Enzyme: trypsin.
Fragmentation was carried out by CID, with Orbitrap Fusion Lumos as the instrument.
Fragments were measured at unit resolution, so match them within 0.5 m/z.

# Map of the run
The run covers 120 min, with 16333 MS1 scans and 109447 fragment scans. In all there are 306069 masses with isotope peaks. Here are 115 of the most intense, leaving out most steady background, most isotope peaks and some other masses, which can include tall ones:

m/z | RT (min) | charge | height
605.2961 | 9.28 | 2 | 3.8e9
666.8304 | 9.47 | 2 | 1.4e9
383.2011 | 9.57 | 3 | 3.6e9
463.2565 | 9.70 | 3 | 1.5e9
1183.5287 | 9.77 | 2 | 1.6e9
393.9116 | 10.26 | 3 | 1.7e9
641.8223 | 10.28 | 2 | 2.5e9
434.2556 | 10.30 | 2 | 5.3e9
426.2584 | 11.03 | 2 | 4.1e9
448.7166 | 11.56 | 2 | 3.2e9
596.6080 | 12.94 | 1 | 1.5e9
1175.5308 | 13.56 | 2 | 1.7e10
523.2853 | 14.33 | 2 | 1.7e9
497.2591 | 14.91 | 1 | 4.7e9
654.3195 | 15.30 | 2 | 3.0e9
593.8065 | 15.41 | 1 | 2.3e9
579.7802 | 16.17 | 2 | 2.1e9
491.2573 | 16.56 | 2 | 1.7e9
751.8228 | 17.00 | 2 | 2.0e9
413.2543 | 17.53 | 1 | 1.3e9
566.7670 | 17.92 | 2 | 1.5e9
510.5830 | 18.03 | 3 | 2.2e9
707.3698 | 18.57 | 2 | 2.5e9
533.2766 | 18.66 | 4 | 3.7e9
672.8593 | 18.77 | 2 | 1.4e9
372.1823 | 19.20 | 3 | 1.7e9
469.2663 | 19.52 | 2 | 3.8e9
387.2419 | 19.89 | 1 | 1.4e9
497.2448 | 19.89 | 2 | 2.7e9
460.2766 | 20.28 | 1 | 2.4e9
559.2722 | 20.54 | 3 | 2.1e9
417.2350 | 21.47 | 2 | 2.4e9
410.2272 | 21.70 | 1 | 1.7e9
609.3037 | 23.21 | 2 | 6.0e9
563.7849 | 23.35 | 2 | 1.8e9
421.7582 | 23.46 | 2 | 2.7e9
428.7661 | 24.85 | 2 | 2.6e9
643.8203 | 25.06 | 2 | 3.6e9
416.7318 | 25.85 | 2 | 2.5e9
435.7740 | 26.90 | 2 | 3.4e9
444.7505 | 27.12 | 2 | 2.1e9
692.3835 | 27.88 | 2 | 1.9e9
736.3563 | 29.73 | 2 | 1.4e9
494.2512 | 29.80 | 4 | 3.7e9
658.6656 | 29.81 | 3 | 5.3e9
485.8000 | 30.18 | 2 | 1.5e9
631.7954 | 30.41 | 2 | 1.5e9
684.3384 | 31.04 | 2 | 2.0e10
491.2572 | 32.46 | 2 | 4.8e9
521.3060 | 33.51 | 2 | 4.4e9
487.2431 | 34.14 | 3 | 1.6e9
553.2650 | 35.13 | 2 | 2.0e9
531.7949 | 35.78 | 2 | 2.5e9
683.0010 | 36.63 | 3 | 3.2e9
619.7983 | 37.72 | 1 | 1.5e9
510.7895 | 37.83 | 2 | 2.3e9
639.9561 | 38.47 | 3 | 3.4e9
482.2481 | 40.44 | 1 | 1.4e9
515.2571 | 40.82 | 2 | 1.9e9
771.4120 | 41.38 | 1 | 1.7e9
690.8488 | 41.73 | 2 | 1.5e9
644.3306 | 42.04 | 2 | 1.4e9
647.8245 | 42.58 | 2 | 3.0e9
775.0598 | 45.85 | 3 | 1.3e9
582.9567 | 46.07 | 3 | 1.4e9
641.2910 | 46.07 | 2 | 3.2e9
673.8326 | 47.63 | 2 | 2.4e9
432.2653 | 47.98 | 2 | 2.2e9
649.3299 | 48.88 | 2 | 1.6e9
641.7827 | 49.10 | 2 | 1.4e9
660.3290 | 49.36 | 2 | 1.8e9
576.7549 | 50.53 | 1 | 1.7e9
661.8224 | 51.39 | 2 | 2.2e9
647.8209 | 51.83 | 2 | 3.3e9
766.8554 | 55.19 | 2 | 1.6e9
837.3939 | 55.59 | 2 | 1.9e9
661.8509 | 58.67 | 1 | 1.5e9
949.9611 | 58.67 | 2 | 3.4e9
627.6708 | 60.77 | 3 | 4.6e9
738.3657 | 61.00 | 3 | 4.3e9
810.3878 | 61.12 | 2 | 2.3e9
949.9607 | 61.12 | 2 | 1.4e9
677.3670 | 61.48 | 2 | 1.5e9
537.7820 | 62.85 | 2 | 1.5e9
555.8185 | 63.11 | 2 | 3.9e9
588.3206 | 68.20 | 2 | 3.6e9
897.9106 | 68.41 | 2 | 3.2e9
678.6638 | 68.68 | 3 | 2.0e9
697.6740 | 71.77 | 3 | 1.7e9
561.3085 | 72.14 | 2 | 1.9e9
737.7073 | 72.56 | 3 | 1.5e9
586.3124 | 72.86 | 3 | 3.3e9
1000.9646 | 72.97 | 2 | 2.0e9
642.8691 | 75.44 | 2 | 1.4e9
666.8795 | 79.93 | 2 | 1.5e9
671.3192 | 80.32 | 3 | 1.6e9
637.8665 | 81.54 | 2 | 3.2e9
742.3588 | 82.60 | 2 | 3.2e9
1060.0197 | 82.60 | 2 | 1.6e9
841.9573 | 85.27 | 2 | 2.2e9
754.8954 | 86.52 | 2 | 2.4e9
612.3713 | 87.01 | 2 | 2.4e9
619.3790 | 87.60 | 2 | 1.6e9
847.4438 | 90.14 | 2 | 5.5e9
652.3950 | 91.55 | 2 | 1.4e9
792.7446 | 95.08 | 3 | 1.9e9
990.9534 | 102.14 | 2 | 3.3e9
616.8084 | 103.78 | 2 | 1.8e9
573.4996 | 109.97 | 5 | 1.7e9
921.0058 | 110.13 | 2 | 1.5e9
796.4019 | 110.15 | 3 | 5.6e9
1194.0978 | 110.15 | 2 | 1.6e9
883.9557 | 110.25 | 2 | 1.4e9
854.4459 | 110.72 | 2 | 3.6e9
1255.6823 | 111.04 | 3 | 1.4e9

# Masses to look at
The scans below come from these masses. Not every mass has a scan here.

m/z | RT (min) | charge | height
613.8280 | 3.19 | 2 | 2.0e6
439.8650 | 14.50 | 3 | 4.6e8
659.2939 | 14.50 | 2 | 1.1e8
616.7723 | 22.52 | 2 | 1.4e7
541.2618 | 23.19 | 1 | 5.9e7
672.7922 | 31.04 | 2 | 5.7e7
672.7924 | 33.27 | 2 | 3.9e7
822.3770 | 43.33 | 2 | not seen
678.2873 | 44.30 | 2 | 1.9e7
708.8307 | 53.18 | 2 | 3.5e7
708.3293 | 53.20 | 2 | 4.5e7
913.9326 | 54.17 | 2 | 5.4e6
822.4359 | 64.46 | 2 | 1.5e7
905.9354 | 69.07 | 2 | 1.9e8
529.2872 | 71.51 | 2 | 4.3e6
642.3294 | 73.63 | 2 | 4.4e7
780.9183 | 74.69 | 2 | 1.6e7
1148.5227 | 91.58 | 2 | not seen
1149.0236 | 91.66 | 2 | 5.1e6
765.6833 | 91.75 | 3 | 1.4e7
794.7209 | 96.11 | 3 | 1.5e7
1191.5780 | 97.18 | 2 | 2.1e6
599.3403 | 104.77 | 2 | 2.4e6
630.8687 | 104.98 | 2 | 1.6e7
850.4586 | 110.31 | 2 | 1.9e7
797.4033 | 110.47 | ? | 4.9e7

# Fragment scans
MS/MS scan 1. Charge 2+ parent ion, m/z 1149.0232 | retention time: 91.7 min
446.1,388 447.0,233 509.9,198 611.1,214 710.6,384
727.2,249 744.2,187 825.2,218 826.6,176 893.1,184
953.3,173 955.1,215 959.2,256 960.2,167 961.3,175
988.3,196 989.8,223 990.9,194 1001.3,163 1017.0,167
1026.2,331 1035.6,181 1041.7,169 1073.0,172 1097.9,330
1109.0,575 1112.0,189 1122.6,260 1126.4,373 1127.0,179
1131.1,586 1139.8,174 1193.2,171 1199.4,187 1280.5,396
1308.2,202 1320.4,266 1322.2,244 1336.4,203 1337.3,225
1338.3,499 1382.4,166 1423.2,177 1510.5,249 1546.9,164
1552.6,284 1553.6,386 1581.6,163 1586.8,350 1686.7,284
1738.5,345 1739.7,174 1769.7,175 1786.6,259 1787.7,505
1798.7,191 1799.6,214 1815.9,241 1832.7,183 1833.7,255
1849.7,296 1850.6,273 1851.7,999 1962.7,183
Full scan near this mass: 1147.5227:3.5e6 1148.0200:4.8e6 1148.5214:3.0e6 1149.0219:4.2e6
Ions assigned: y5 611.1, y6 710.6, y7 825.2, y8 988.3, y14 1552.6, y16 1786.6, y20^2 1097.9, b7 744.2, b15 1586.8, b17 1798.7, y16-NH3 1769.7, prec-H2O^2 1139.8, b17 M+1 1799.6
Suggested sequence: THGDVSFSQ[Deamidated]GGSFYDVIYGMK isolated at M+1
Probability: 0.60
Also possible: other - 0.40

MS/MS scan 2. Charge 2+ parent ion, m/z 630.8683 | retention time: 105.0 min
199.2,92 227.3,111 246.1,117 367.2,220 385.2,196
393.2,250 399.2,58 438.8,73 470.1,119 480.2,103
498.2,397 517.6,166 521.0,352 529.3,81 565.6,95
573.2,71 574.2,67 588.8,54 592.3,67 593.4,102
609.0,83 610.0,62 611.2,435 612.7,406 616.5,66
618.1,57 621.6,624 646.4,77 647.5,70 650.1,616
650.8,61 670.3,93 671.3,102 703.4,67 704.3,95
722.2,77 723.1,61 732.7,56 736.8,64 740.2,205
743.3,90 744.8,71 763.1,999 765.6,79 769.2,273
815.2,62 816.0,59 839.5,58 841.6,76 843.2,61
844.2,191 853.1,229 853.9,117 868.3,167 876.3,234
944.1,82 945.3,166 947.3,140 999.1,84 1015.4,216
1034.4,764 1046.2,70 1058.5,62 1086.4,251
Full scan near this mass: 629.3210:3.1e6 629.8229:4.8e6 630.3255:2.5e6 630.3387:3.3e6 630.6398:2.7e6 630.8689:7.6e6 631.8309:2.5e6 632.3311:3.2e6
Ions assigned: y2 246.1, y3 393.2, y4 521.0, y5 650.1, y6 763.1, y7 876.3, y7^2 438.8, y8 947.3, y9 1034.4, y9^2 517.6, b4 385.2, b5 498.2, b6 611.2, b7 740.2, b8 868.3, b9 1015.4, b10 1086.4, b4-H2O 367.2, b5-H2O 480.2, b7-H2O 722.2, a5 470.1, a10 1058.5, prec-H2O^2 621.6
Suggested sequence: LLSAILEQFAR
Probability: 0.99

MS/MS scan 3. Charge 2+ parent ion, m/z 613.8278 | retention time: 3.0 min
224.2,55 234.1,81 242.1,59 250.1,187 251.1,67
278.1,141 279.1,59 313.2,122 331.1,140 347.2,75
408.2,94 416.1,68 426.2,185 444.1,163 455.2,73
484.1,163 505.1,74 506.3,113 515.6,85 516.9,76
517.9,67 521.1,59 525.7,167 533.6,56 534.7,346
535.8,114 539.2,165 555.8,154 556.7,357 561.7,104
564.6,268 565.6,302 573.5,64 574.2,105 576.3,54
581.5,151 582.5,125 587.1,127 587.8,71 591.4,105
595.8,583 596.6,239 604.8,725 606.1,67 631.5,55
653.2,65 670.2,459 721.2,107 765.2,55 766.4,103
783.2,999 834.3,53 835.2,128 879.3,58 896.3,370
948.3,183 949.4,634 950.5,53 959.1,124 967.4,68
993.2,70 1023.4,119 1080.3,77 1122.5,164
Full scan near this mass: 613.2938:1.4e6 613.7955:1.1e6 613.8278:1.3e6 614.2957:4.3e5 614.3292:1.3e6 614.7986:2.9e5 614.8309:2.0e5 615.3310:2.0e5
Ions assigned: y4 455.2, y6 670.2, y7 783.2, y8 896.3, y9 967.4, y9^2 484.1, y10^2 534.7, b4 331.1, b5 444.1, b10 1023.4, b11 1080.3, y7-H2O 765.2, y8-NH3 879.3, b3-H2O 242.1, b4-H2O 313.2, b5-H2O 426.2, a5 416.1, b6-H2O or y5-NH3 539.2, prec-H2O^2 604.8
Suggested sequence: GTTAIINTNHGK
Probability: 0.99

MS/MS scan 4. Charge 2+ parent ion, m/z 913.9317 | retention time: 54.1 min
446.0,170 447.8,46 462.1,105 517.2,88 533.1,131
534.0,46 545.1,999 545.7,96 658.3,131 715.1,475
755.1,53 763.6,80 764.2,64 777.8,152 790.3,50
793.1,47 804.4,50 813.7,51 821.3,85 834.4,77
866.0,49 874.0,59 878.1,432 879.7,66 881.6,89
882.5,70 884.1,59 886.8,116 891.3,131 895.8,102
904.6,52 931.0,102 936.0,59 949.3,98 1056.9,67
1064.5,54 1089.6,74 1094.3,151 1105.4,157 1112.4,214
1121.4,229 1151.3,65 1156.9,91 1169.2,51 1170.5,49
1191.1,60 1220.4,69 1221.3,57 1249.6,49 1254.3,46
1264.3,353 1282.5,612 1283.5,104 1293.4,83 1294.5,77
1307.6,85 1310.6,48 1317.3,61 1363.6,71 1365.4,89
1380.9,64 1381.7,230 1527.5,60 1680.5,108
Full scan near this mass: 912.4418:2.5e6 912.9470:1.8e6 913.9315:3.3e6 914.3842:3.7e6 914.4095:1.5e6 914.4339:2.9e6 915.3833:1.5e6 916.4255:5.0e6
Ions assigned: y5 545.1, y6 658.3, y7 715.1, y8 878.1, y11 1105.4, y12 1220.4, y13 1307.6, b10 949.3, b11 1112.4, b12 1169.2, b13 1282.5, b11-H2O 1094.3, b12-H2O 1151.3, b13-H2O 1264.3, y12 M+1 1221.3, b13 M+1 1283.5
Suggested sequence: SAITM[Oxidation]SDGGIYGLPSGER
Probability: 0.99

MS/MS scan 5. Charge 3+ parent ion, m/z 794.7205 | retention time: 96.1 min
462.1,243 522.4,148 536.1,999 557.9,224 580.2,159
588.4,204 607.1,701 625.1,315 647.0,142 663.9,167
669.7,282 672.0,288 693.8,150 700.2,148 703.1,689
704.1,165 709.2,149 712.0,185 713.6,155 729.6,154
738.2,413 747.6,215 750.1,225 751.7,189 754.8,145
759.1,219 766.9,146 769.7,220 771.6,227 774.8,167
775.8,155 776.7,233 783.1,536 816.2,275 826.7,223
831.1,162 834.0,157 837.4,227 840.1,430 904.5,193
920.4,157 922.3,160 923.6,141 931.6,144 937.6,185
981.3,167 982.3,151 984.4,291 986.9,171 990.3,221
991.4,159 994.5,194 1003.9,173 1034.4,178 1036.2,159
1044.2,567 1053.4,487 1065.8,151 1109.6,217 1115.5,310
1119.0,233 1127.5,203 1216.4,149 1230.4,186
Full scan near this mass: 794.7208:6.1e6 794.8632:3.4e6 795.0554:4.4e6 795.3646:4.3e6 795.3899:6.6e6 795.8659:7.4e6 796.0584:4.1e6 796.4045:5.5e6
Ions assigned: y7 703.1, y8 816.2, y9 1044.2, y10 1115.5, y17^2 904.5, b5 462.1, b7 712.0, b14^2 669.7, b16^2 840.1, b19^2 990.3, b13-H2O^2 625.1, y19^2 or b10-H2O 1034.4, y7 M+1 704.1
Suggested sequence: EAGGFIHLINSGAAC[Nethylmaleimide]LDANGQAK
Probability: 0.99

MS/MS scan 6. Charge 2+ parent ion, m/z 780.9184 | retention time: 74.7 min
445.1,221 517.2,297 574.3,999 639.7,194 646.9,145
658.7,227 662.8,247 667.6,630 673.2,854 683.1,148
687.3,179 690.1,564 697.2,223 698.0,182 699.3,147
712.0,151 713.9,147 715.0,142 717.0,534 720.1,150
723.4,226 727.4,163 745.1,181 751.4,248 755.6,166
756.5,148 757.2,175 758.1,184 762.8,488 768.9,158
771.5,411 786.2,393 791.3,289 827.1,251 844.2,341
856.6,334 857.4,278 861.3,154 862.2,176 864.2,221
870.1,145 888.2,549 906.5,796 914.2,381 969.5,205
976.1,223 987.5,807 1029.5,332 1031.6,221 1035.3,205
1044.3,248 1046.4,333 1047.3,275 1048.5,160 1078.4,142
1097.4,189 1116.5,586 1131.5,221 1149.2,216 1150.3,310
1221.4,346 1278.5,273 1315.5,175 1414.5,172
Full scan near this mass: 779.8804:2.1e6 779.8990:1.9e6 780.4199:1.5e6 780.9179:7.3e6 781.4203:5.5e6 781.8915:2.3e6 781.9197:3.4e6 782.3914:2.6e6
Ions assigned: y5 517.2, y6 574.3, y7 673.2, y8 786.2, y10 914.2, y11 1029.5, y12 1116.5, b4 445.1, b9 888.2, b10 987.5, b11 1044.3, b12 1131.5, b14 1315.5, b15 1414.5, b8-H2O 757.2, b9-H2O 870.1, b10-H2O 969.5, prec-H2O^2 771.5
Suggested sequence: MAELSDGAIVGSAIVK
Probability: 0.99

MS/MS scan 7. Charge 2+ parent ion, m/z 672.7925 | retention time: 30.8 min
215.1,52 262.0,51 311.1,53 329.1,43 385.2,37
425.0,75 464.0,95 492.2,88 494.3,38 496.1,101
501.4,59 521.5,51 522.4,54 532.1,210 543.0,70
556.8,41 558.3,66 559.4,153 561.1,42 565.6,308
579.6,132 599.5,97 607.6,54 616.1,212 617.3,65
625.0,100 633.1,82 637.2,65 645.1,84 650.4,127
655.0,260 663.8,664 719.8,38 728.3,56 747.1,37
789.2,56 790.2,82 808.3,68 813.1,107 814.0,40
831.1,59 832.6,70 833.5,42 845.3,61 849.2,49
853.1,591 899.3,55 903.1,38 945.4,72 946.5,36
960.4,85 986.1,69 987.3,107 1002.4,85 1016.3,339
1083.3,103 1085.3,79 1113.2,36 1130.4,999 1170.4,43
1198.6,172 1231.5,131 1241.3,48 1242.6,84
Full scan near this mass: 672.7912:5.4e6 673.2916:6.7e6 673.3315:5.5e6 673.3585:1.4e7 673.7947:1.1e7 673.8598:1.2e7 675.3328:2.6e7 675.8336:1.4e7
Ions assigned: y2 262.0, y3 425.0, y4 496.1, y5 625.0, y6 853.1, y7 1016.3, y8 1130.4, y8^2 565.6, y9 1231.5, y9^2 616.1, b2 215.1, b3 329.1, b4 492.2, b6 849.2, b8 1083.3, b9 1198.6, b3-H2O 311.1, b6-H2O 831.1, b7-NH3 903.1, a4 464.0, a9 1170.4, prec-H2O^2 663.8
Suggested sequence: LTNYC[Nethylmaleimide]EAYDK
Probability: 0.99

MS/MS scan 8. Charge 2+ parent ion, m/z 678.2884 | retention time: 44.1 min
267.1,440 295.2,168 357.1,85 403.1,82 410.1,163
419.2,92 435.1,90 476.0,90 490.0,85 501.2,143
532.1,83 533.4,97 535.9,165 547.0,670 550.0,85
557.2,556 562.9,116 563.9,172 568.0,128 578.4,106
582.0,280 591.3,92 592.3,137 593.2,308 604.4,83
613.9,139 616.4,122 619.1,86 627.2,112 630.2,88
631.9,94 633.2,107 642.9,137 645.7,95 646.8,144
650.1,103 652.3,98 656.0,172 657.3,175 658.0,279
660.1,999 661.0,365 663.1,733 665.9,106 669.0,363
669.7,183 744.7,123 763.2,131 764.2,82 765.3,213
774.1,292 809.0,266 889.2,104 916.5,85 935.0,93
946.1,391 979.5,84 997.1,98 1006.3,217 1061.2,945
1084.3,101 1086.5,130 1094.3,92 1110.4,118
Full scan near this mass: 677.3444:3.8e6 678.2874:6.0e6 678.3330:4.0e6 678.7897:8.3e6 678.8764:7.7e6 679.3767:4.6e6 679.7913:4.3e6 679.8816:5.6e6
Ions assigned: y2 403.1, y3 490.0, y4 547.0, y6 774.1, y7 889.2, y8 946.1, y9 1061.2, b3 410.1, b5 582.0, b7 809.0, b5-H2O 563.9, b6-H2O 663.1, a2 267.1, prec-H2O^2 669.0
Suggested sequence: FFDGDVQGSC[Nethylmaleimide]R
Probability: 0.99

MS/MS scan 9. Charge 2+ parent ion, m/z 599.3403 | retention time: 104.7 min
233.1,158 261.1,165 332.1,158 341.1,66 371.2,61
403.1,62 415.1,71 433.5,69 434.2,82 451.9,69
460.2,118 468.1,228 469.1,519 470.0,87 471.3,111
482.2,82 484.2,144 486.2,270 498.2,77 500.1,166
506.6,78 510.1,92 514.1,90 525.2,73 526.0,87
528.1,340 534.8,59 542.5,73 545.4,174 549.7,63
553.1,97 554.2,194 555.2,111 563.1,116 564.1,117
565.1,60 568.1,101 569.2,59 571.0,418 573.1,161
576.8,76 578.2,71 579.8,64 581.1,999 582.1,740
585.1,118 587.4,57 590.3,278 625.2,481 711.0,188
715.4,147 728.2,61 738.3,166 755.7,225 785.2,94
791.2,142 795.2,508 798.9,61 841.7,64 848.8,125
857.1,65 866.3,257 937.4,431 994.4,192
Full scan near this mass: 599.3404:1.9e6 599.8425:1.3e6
Ions assigned: y3 341.1, y5 568.1, y6 625.2, y7 738.3, y8 795.2, y9 866.3, y10 937.4, y10^2 469.1, b2 261.1, b3 332.1, b4 403.1, b5 460.2, b6 573.1, b10 994.4, a2 233.1, prec-H2O^2 590.3
Suggested sequence: FLAAGIGNIHGK
Probability: 0.99

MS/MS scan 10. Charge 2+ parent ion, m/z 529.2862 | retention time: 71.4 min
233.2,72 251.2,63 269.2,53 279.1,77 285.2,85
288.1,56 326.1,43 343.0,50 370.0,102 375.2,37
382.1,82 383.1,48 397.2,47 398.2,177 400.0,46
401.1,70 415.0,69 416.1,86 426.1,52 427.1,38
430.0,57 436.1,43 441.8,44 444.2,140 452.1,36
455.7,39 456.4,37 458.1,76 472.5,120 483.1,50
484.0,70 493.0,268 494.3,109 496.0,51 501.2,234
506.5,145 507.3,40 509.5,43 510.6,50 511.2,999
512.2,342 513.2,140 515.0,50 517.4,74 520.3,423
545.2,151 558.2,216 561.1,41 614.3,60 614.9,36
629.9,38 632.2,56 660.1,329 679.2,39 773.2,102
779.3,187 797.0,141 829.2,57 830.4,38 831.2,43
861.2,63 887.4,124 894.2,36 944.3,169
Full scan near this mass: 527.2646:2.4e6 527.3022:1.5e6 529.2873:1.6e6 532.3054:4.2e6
Ions assigned: y2 269.2, y3 382.1, y4 545.2, y5 660.1, y6 773.2, y7 887.4, y7^2 444.2, y8 944.3, b3 285.2, b4 398.2, b5-NH3 496.0, prec-H2O^2 520.3
Suggested sequence: IGNLDYLLH
Probability: 0.99

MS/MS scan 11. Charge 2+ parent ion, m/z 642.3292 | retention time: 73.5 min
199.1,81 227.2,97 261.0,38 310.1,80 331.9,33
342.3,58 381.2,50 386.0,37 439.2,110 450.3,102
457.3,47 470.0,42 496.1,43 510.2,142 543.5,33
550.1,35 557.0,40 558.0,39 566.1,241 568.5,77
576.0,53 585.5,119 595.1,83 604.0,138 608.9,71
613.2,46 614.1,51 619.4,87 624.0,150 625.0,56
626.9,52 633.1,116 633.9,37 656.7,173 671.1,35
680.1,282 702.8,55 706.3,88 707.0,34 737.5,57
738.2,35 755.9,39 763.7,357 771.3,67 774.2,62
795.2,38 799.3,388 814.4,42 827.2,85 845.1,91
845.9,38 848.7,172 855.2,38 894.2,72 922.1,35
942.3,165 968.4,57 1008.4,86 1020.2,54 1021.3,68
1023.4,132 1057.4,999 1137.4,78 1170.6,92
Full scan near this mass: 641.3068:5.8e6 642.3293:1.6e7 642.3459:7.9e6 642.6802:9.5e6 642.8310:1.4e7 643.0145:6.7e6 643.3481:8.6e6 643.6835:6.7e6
Ions assigned: y4 510.2, y6 680.1, y7 827.2, y8 942.3, y9 1057.4, y10 1170.6, b2 227.2, b3 342.3, b4 457.3, b5 604.0, b7 774.2, b9 1008.4, b10 1137.4, a2 199.1, y3 or b4-H2O 439.2, prec-H2O^2 633.1
Suggested sequence: ILDDFGLAYEK
Probability: 0.99

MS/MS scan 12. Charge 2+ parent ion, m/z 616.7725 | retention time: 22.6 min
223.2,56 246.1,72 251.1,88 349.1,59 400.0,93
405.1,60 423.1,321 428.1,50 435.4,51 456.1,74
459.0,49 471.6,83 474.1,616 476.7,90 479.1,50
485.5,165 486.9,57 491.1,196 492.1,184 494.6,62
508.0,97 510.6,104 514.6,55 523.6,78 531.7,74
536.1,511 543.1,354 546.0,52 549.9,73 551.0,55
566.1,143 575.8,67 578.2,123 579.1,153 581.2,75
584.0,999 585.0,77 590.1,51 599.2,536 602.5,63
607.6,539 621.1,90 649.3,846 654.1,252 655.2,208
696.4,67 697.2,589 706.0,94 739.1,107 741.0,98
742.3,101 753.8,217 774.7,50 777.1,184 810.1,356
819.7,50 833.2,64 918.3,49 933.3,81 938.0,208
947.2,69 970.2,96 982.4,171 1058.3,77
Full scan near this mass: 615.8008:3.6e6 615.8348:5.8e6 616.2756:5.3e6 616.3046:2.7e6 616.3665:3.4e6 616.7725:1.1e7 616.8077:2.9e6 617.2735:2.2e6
Ions assigned: y3 400.0, y4 486.9, y5 584.0, y6 697.2, y6^2 349.1, y7 810.1, y8 947.2, y8^2 474.1, b3 423.1, b4 536.1, b5 649.3, b7 833.2, b8 970.2, b9^2 543.1, y5-H2O 566.1, b3-H2O 405.1, a4 508.0, prec-H2O^2 607.6, y5 M+1 585.0
Suggested sequence: GC[Nethylmaleimide]HILPSHDE
Probability: 0.99

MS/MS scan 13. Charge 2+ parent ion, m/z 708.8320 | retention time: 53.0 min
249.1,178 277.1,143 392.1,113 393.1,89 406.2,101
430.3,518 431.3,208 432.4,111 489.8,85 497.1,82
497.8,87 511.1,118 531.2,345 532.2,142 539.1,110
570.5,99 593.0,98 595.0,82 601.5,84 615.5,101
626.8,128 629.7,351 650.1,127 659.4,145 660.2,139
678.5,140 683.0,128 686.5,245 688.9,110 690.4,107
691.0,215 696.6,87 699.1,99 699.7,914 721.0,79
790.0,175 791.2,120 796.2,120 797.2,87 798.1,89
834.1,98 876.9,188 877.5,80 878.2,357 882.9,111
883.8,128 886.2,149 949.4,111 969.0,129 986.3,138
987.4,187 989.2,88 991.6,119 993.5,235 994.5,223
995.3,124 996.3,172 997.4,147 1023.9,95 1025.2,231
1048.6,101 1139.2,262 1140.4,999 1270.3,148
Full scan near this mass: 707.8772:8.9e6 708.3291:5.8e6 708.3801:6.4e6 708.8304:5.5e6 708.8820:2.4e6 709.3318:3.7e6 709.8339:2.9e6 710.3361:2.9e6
Ions assigned: y4 430.3, y5 531.2, y6 659.4, y8 877.5, y10^2 570.5, y11^2 626.8, b2 277.1, b3 392.1, b4 539.1, b8 986.3, a2 249.1, prec-H2O^2 699.7, y4 M+1 431.3, y5 M+1 532.2
Suggested sequence: YIDFSMQTPEGK isolated at M+1
Probability: 0.80
Also possible: YIDFSMQ[Deamidated]TPEGK - 0.15

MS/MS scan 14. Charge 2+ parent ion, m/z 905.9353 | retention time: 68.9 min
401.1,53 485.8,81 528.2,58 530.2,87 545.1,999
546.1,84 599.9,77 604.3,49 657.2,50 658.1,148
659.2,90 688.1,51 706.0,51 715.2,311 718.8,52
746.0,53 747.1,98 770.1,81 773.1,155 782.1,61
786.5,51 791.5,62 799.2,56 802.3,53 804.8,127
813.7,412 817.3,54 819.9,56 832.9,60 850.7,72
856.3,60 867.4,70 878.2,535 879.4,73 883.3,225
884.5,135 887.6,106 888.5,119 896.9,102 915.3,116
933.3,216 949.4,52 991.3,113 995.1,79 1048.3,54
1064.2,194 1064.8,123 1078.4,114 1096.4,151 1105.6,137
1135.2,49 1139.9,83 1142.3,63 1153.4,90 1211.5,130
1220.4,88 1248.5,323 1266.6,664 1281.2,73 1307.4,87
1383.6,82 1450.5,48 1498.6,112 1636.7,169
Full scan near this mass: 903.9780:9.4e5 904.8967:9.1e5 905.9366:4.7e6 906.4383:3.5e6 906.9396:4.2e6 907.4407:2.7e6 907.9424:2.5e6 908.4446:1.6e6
Compared with scan 4, this peptide measures about 15.99 Da lighter. Recurring here: that scan's y5, y6, y7, y8, y11, y12 and y13. Moved by the same mass: scan 4's b10 to 933.3, b11 to 1096.4, b12 to 1153.4, b13 to 1266.6.
Ions assigned: y5 545.1, y6 658.1, y7 715.2, y8 878.2, y9 991.3, y10 1048.3, y11 1105.6, y12 1220.4, y13 1307.4, b7 706.0, b10 933.3, b11 1096.4, b12 1153.4, b13 1266.6, b15 1450.5, b17 1636.7, y5-NH3 528.2, b7-H2O 688.1, b9-H2O 802.3, b10-H2O 915.3, b11-H2O 1078.4, b12-H2O 1135.2, b13-H2O 1248.5, prec-H2O^2 896.9, y5 M+1 546.1, y8 M+1 879.4
Suggested sequence: SAITMSDGGIYGLPSGER
Probability: 0.99

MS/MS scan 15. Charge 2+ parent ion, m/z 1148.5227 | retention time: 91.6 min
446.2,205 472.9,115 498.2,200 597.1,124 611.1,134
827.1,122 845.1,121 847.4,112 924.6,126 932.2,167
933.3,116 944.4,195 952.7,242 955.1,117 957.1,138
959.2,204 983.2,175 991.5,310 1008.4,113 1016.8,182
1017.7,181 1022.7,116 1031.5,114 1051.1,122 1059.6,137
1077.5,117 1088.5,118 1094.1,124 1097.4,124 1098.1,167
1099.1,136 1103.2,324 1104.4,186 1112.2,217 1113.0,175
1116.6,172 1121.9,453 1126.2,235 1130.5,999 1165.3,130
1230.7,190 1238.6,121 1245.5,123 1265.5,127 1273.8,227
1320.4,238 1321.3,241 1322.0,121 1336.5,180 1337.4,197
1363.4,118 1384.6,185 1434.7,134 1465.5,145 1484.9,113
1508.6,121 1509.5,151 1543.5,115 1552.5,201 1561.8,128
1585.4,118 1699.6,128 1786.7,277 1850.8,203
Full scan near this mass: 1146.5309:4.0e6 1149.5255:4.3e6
Ions assigned: y4 498.2, y5 611.1, y12 1336.5, y20^2 1097.4, b6 597.1, b9 959.2, y18-H2O^2 991.5
Suggested sequence: THGDVSFSQGGSFYDVIYGMK isolated at M+1
Probability: 0.65
Also possible: other - 0.35

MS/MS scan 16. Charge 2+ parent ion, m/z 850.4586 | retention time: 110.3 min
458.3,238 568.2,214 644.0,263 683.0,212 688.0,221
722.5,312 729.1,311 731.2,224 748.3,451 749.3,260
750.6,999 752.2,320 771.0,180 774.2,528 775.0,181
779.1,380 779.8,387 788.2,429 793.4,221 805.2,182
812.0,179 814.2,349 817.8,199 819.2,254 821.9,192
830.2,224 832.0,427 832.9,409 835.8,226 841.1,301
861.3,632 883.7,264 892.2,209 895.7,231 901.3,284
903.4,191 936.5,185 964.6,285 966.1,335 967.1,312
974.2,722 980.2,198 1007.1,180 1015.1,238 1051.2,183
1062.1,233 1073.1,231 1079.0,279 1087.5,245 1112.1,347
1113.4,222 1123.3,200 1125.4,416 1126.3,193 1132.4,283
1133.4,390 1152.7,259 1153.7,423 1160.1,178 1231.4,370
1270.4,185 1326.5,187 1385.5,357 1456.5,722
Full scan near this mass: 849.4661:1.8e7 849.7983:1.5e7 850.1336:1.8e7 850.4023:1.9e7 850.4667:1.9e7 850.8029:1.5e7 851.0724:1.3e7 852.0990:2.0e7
Ions assigned: y4 458.3, y7 903.4, y9 1132.4, y10 1231.4, b5 568.2, prec-H2O^2 841.1
Suggested sequence: LELIVDNQMWTLPK
Probability: 0.90

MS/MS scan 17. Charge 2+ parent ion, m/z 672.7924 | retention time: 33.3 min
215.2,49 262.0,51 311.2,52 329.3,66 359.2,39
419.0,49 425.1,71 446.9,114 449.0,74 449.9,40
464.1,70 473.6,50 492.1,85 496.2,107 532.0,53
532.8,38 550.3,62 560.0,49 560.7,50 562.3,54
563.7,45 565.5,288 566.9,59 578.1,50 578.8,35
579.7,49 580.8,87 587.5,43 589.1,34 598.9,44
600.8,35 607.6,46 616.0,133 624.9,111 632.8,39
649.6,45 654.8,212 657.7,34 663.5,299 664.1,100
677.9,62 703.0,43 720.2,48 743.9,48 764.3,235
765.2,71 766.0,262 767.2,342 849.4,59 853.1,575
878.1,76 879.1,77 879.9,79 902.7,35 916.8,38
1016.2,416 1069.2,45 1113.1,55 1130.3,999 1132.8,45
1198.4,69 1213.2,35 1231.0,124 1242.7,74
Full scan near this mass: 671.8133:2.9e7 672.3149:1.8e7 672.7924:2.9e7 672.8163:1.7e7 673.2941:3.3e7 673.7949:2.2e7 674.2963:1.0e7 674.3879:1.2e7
Same precursor as scan 7, but 2 min later. Shared peaks include that scan's y3, y4, y5, y6, y7, y8, y8^2 and y9^2.
Ions assigned: y2 262.0, y3 425.1, y4 496.2, y5 624.9, y6 853.1, y7 1016.2, y8 1130.3, y8^2 565.5, y9^2 616.0, b4 492.1, b5 720.2, b9 1198.4, a4 464.1, prec-H2O^2 663.5
Suggested sequence: LTNYC[Nethylmaleimide]EAYDK
Probability: 0.99

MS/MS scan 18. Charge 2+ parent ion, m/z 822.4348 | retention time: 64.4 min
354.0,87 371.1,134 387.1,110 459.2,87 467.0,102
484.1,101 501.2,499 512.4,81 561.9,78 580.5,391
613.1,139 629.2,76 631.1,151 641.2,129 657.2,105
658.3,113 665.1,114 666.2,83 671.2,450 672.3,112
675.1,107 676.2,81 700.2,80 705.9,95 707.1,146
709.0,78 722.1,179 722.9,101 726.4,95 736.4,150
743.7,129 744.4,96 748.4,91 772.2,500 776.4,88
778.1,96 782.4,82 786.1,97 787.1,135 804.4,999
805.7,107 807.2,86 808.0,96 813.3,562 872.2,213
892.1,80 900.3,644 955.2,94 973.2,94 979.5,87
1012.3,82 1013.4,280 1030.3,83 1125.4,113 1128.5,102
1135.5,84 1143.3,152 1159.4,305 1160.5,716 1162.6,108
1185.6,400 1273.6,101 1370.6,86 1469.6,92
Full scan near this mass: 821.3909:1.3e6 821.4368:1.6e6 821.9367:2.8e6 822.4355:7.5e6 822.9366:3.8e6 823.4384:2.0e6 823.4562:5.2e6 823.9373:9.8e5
Ions assigned: y3 387.1, y4 501.2, y6 671.2, y7 772.2, y8 900.3, y9 1013.4, y10 1128.5, y11 1185.6, b4 459.2, b6 631.1, b8 872.2, b9 973.2, b10 1030.3, b11 1143.3, b13 1370.6, b14 1469.6, y4-NH3 484.1, b6-H2O 613.1, b9-H2O 955.2, b10-H2O 1012.3, b11-H2O 1125.4, prec-H2O^2 813.3, y6 M+1 672.3
Suggested sequence: LSEEGDIQTGINIVR
Probability: 0.99

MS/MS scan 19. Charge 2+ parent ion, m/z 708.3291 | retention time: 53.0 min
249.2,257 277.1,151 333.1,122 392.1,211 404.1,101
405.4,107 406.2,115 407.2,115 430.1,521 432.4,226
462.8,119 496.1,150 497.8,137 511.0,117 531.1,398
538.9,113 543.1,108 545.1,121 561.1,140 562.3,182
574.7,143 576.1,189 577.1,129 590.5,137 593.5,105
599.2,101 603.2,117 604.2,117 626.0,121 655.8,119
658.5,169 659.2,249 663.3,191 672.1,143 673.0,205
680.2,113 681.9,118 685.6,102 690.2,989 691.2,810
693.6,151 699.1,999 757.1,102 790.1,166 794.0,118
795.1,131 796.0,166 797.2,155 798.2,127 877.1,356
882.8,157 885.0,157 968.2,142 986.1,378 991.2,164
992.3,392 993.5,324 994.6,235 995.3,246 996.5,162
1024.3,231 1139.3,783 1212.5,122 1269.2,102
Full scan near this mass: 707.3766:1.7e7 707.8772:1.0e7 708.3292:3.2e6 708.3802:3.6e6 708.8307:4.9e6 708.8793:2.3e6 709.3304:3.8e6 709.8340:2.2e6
Ions assigned: y3 333.1, y4 430.1, y5 531.1, y6 659.2, y7 790.1, y8 877.1, y9 1024.3, y10 1139.3, b2 277.1, b3 392.1, b4 538.9, b5 626.0, b6 757.1, b8 986.1, b10 1212.5, b11 1269.2, b8-H2O 968.2, a4 511.0, prec-H2O^2 699.1
Suggested sequence: YIDFSMQTPEGK
Probability: 0.99

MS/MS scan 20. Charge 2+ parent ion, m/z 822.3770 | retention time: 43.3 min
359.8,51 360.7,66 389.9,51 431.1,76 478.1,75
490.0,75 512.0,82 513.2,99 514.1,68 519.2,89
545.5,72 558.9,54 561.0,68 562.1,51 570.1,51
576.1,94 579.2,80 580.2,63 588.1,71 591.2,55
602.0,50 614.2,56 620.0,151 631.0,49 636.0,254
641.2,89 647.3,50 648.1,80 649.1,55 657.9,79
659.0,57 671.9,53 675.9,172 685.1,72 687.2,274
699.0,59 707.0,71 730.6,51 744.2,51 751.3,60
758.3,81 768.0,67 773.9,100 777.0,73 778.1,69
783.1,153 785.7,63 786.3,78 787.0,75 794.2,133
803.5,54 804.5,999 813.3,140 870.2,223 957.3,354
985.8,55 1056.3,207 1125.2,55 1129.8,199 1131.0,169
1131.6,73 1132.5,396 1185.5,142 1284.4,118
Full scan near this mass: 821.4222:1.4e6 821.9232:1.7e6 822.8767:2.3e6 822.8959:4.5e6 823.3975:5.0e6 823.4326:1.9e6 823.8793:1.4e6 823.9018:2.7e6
Ions assigned: y3 389.9, y4 519.2, y5 620.0, y6 783.1, y7 870.2, y8 957.3, y9 1056.3, y10 1185.5, y11 1284.4, b3 359.8, b5 588.1, b6 687.2, b7 773.9, b10 1125.2, b5-H2O 570.1, a4 431.1, prec-H2O^2 813.3
Suggested sequence: MEVVEVSSYTENEK
Probability: 0.99

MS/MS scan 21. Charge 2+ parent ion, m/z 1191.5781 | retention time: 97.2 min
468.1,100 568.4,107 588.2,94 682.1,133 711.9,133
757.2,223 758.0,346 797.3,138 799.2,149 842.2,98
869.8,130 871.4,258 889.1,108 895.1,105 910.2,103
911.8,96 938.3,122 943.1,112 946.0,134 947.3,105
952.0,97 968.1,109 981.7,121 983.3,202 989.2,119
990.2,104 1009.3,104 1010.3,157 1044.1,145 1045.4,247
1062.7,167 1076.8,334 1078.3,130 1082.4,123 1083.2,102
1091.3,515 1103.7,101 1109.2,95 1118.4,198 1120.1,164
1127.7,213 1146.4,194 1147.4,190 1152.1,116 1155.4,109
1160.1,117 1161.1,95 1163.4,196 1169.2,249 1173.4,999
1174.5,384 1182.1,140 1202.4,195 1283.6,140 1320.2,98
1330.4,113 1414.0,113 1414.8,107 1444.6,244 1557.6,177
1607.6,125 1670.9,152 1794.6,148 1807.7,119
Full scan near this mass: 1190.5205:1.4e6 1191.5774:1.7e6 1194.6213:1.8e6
Ions assigned: y6 588.2, y13 1330.4, y14 1444.6, y15 1557.6, y16 1670.9, y17 1807.7, y21^2 1091.3, b9 938.3, b17 1794.6, a8 797.3
Suggested sequence: EAGGFIHLINSGAAC[Nethylmaleimide]LDANGQAK
Probability: 0.99

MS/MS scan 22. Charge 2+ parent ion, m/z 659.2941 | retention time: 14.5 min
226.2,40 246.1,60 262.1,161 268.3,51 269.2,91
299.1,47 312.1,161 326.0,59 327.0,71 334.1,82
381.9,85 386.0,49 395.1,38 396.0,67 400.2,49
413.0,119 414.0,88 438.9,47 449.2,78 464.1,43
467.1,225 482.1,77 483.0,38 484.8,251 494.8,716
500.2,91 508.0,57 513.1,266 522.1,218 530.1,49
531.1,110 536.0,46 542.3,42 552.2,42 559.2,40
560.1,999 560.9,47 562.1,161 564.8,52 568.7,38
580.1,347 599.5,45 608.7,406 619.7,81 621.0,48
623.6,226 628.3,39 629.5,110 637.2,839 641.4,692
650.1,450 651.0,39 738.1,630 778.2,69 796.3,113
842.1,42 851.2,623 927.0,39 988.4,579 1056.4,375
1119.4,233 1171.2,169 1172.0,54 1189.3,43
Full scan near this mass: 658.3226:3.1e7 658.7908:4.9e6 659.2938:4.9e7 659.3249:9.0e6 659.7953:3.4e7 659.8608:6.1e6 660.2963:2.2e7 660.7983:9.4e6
Ions assigned: y2 262.1, y4 522.1, y5^2 326.0, y6 738.1, y7 851.2, y8 988.4, y8^2 494.8, y9 1119.4, y9^2 560.1, y10^2 608.7, b4 467.1, b5 580.1, b6^2 334.1, b7 796.3, b9 1056.4, b10 1171.2, b3-H2O 312.1, b4-H2O 449.2, b5-H2O 562.1, b7-H2O 778.2, a5 552.2, prec-H2O^2 650.1
Suggested sequence: TPMHISEMEDK
Probability: 0.99

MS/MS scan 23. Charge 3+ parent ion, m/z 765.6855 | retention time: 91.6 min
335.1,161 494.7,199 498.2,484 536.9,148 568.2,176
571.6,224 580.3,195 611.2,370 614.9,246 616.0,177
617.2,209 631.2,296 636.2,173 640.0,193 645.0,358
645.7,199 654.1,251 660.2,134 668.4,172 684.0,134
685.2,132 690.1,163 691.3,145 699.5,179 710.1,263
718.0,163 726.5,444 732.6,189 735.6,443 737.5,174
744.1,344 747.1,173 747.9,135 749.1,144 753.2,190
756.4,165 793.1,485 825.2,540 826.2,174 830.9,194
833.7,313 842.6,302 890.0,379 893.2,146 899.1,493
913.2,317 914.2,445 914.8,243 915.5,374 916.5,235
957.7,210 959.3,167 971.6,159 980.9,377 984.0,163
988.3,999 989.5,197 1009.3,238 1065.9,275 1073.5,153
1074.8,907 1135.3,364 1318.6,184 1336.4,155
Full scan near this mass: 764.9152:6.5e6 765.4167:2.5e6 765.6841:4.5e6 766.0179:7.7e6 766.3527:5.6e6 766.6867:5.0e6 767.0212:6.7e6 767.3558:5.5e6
Ions assigned: y3 335.1, y4 498.2, y5 611.2, y6 710.1, y7 825.2, y8 988.3, y8^2 494.7, y9 1135.3, y9^2 568.2, y12 1336.4, y13^2 732.6, y16^2 893.2, b7 744.1, b9 959.3, b13^2 654.1, b14^2 735.6, b15^2 793.1, b16^2 842.6, b17^2 899.1, b18^2 980.9, b19^2 1009.3, b20^2 1074.8, b12-H2O^2 571.6, b16-H2O^2 833.7, b20-H2O^2 1065.9, y7 M+1 826.2
Suggested sequence: THGDVSFSQGGSFYDVIYGMK
Probability: 0.99

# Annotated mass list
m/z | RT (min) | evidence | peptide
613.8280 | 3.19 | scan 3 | GTTAIINTNHGK
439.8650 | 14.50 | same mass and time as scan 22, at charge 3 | TPMHISEMEDK
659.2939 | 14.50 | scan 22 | TPMHISEMEDK
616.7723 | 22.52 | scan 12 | GC[Nethylmaleimide]HILPSHDE
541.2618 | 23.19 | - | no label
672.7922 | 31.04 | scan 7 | LTNYC[Nethylmaleimide]EAYDK
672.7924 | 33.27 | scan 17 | LTNYC[Nethylmaleimide]EAYDK
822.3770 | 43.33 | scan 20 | MEVVEVSSYTENEK
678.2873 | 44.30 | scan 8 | FFDGDVQGSC[Nethylmaleimide]R
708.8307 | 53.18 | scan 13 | YIDFSMQTPEGK isolated at M+1 (uncertain)
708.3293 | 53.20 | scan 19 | YIDFSMQTPEGK
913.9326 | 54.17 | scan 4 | SAITM[Oxidation]SDGGIYGLPSGER
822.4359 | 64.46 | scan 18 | LSEEGDIQTGINIVR
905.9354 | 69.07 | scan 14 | SAITMSDGGIYGLPSGER
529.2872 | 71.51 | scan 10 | IGNLDYLLH
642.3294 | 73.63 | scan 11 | ILDDFGLAYEK
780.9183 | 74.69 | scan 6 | MAELSDGAIVGSAIVK
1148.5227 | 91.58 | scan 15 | THGDVSFSQGGSFYDVIYGMK isolated at M+1 (uncertain)
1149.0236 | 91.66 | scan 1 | THGDVSFSQ[Deamidated]GGSFYDVIYGMK isolated at M+1 (uncertain)
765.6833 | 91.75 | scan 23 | THGDVSFSQGGSFYDVIYGMK
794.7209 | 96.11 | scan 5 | EAGGFIHLINSGAAC[Nethylmaleimide]LDANGQAK
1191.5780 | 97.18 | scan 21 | EAGGFIHLINSGAAC[Nethylmaleimide]LDANGQAK
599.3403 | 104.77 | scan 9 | FLAAGIGNIHGK
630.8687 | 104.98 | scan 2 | LLSAILEQFAR
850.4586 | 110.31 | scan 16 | LELIVDNQMWTLPK
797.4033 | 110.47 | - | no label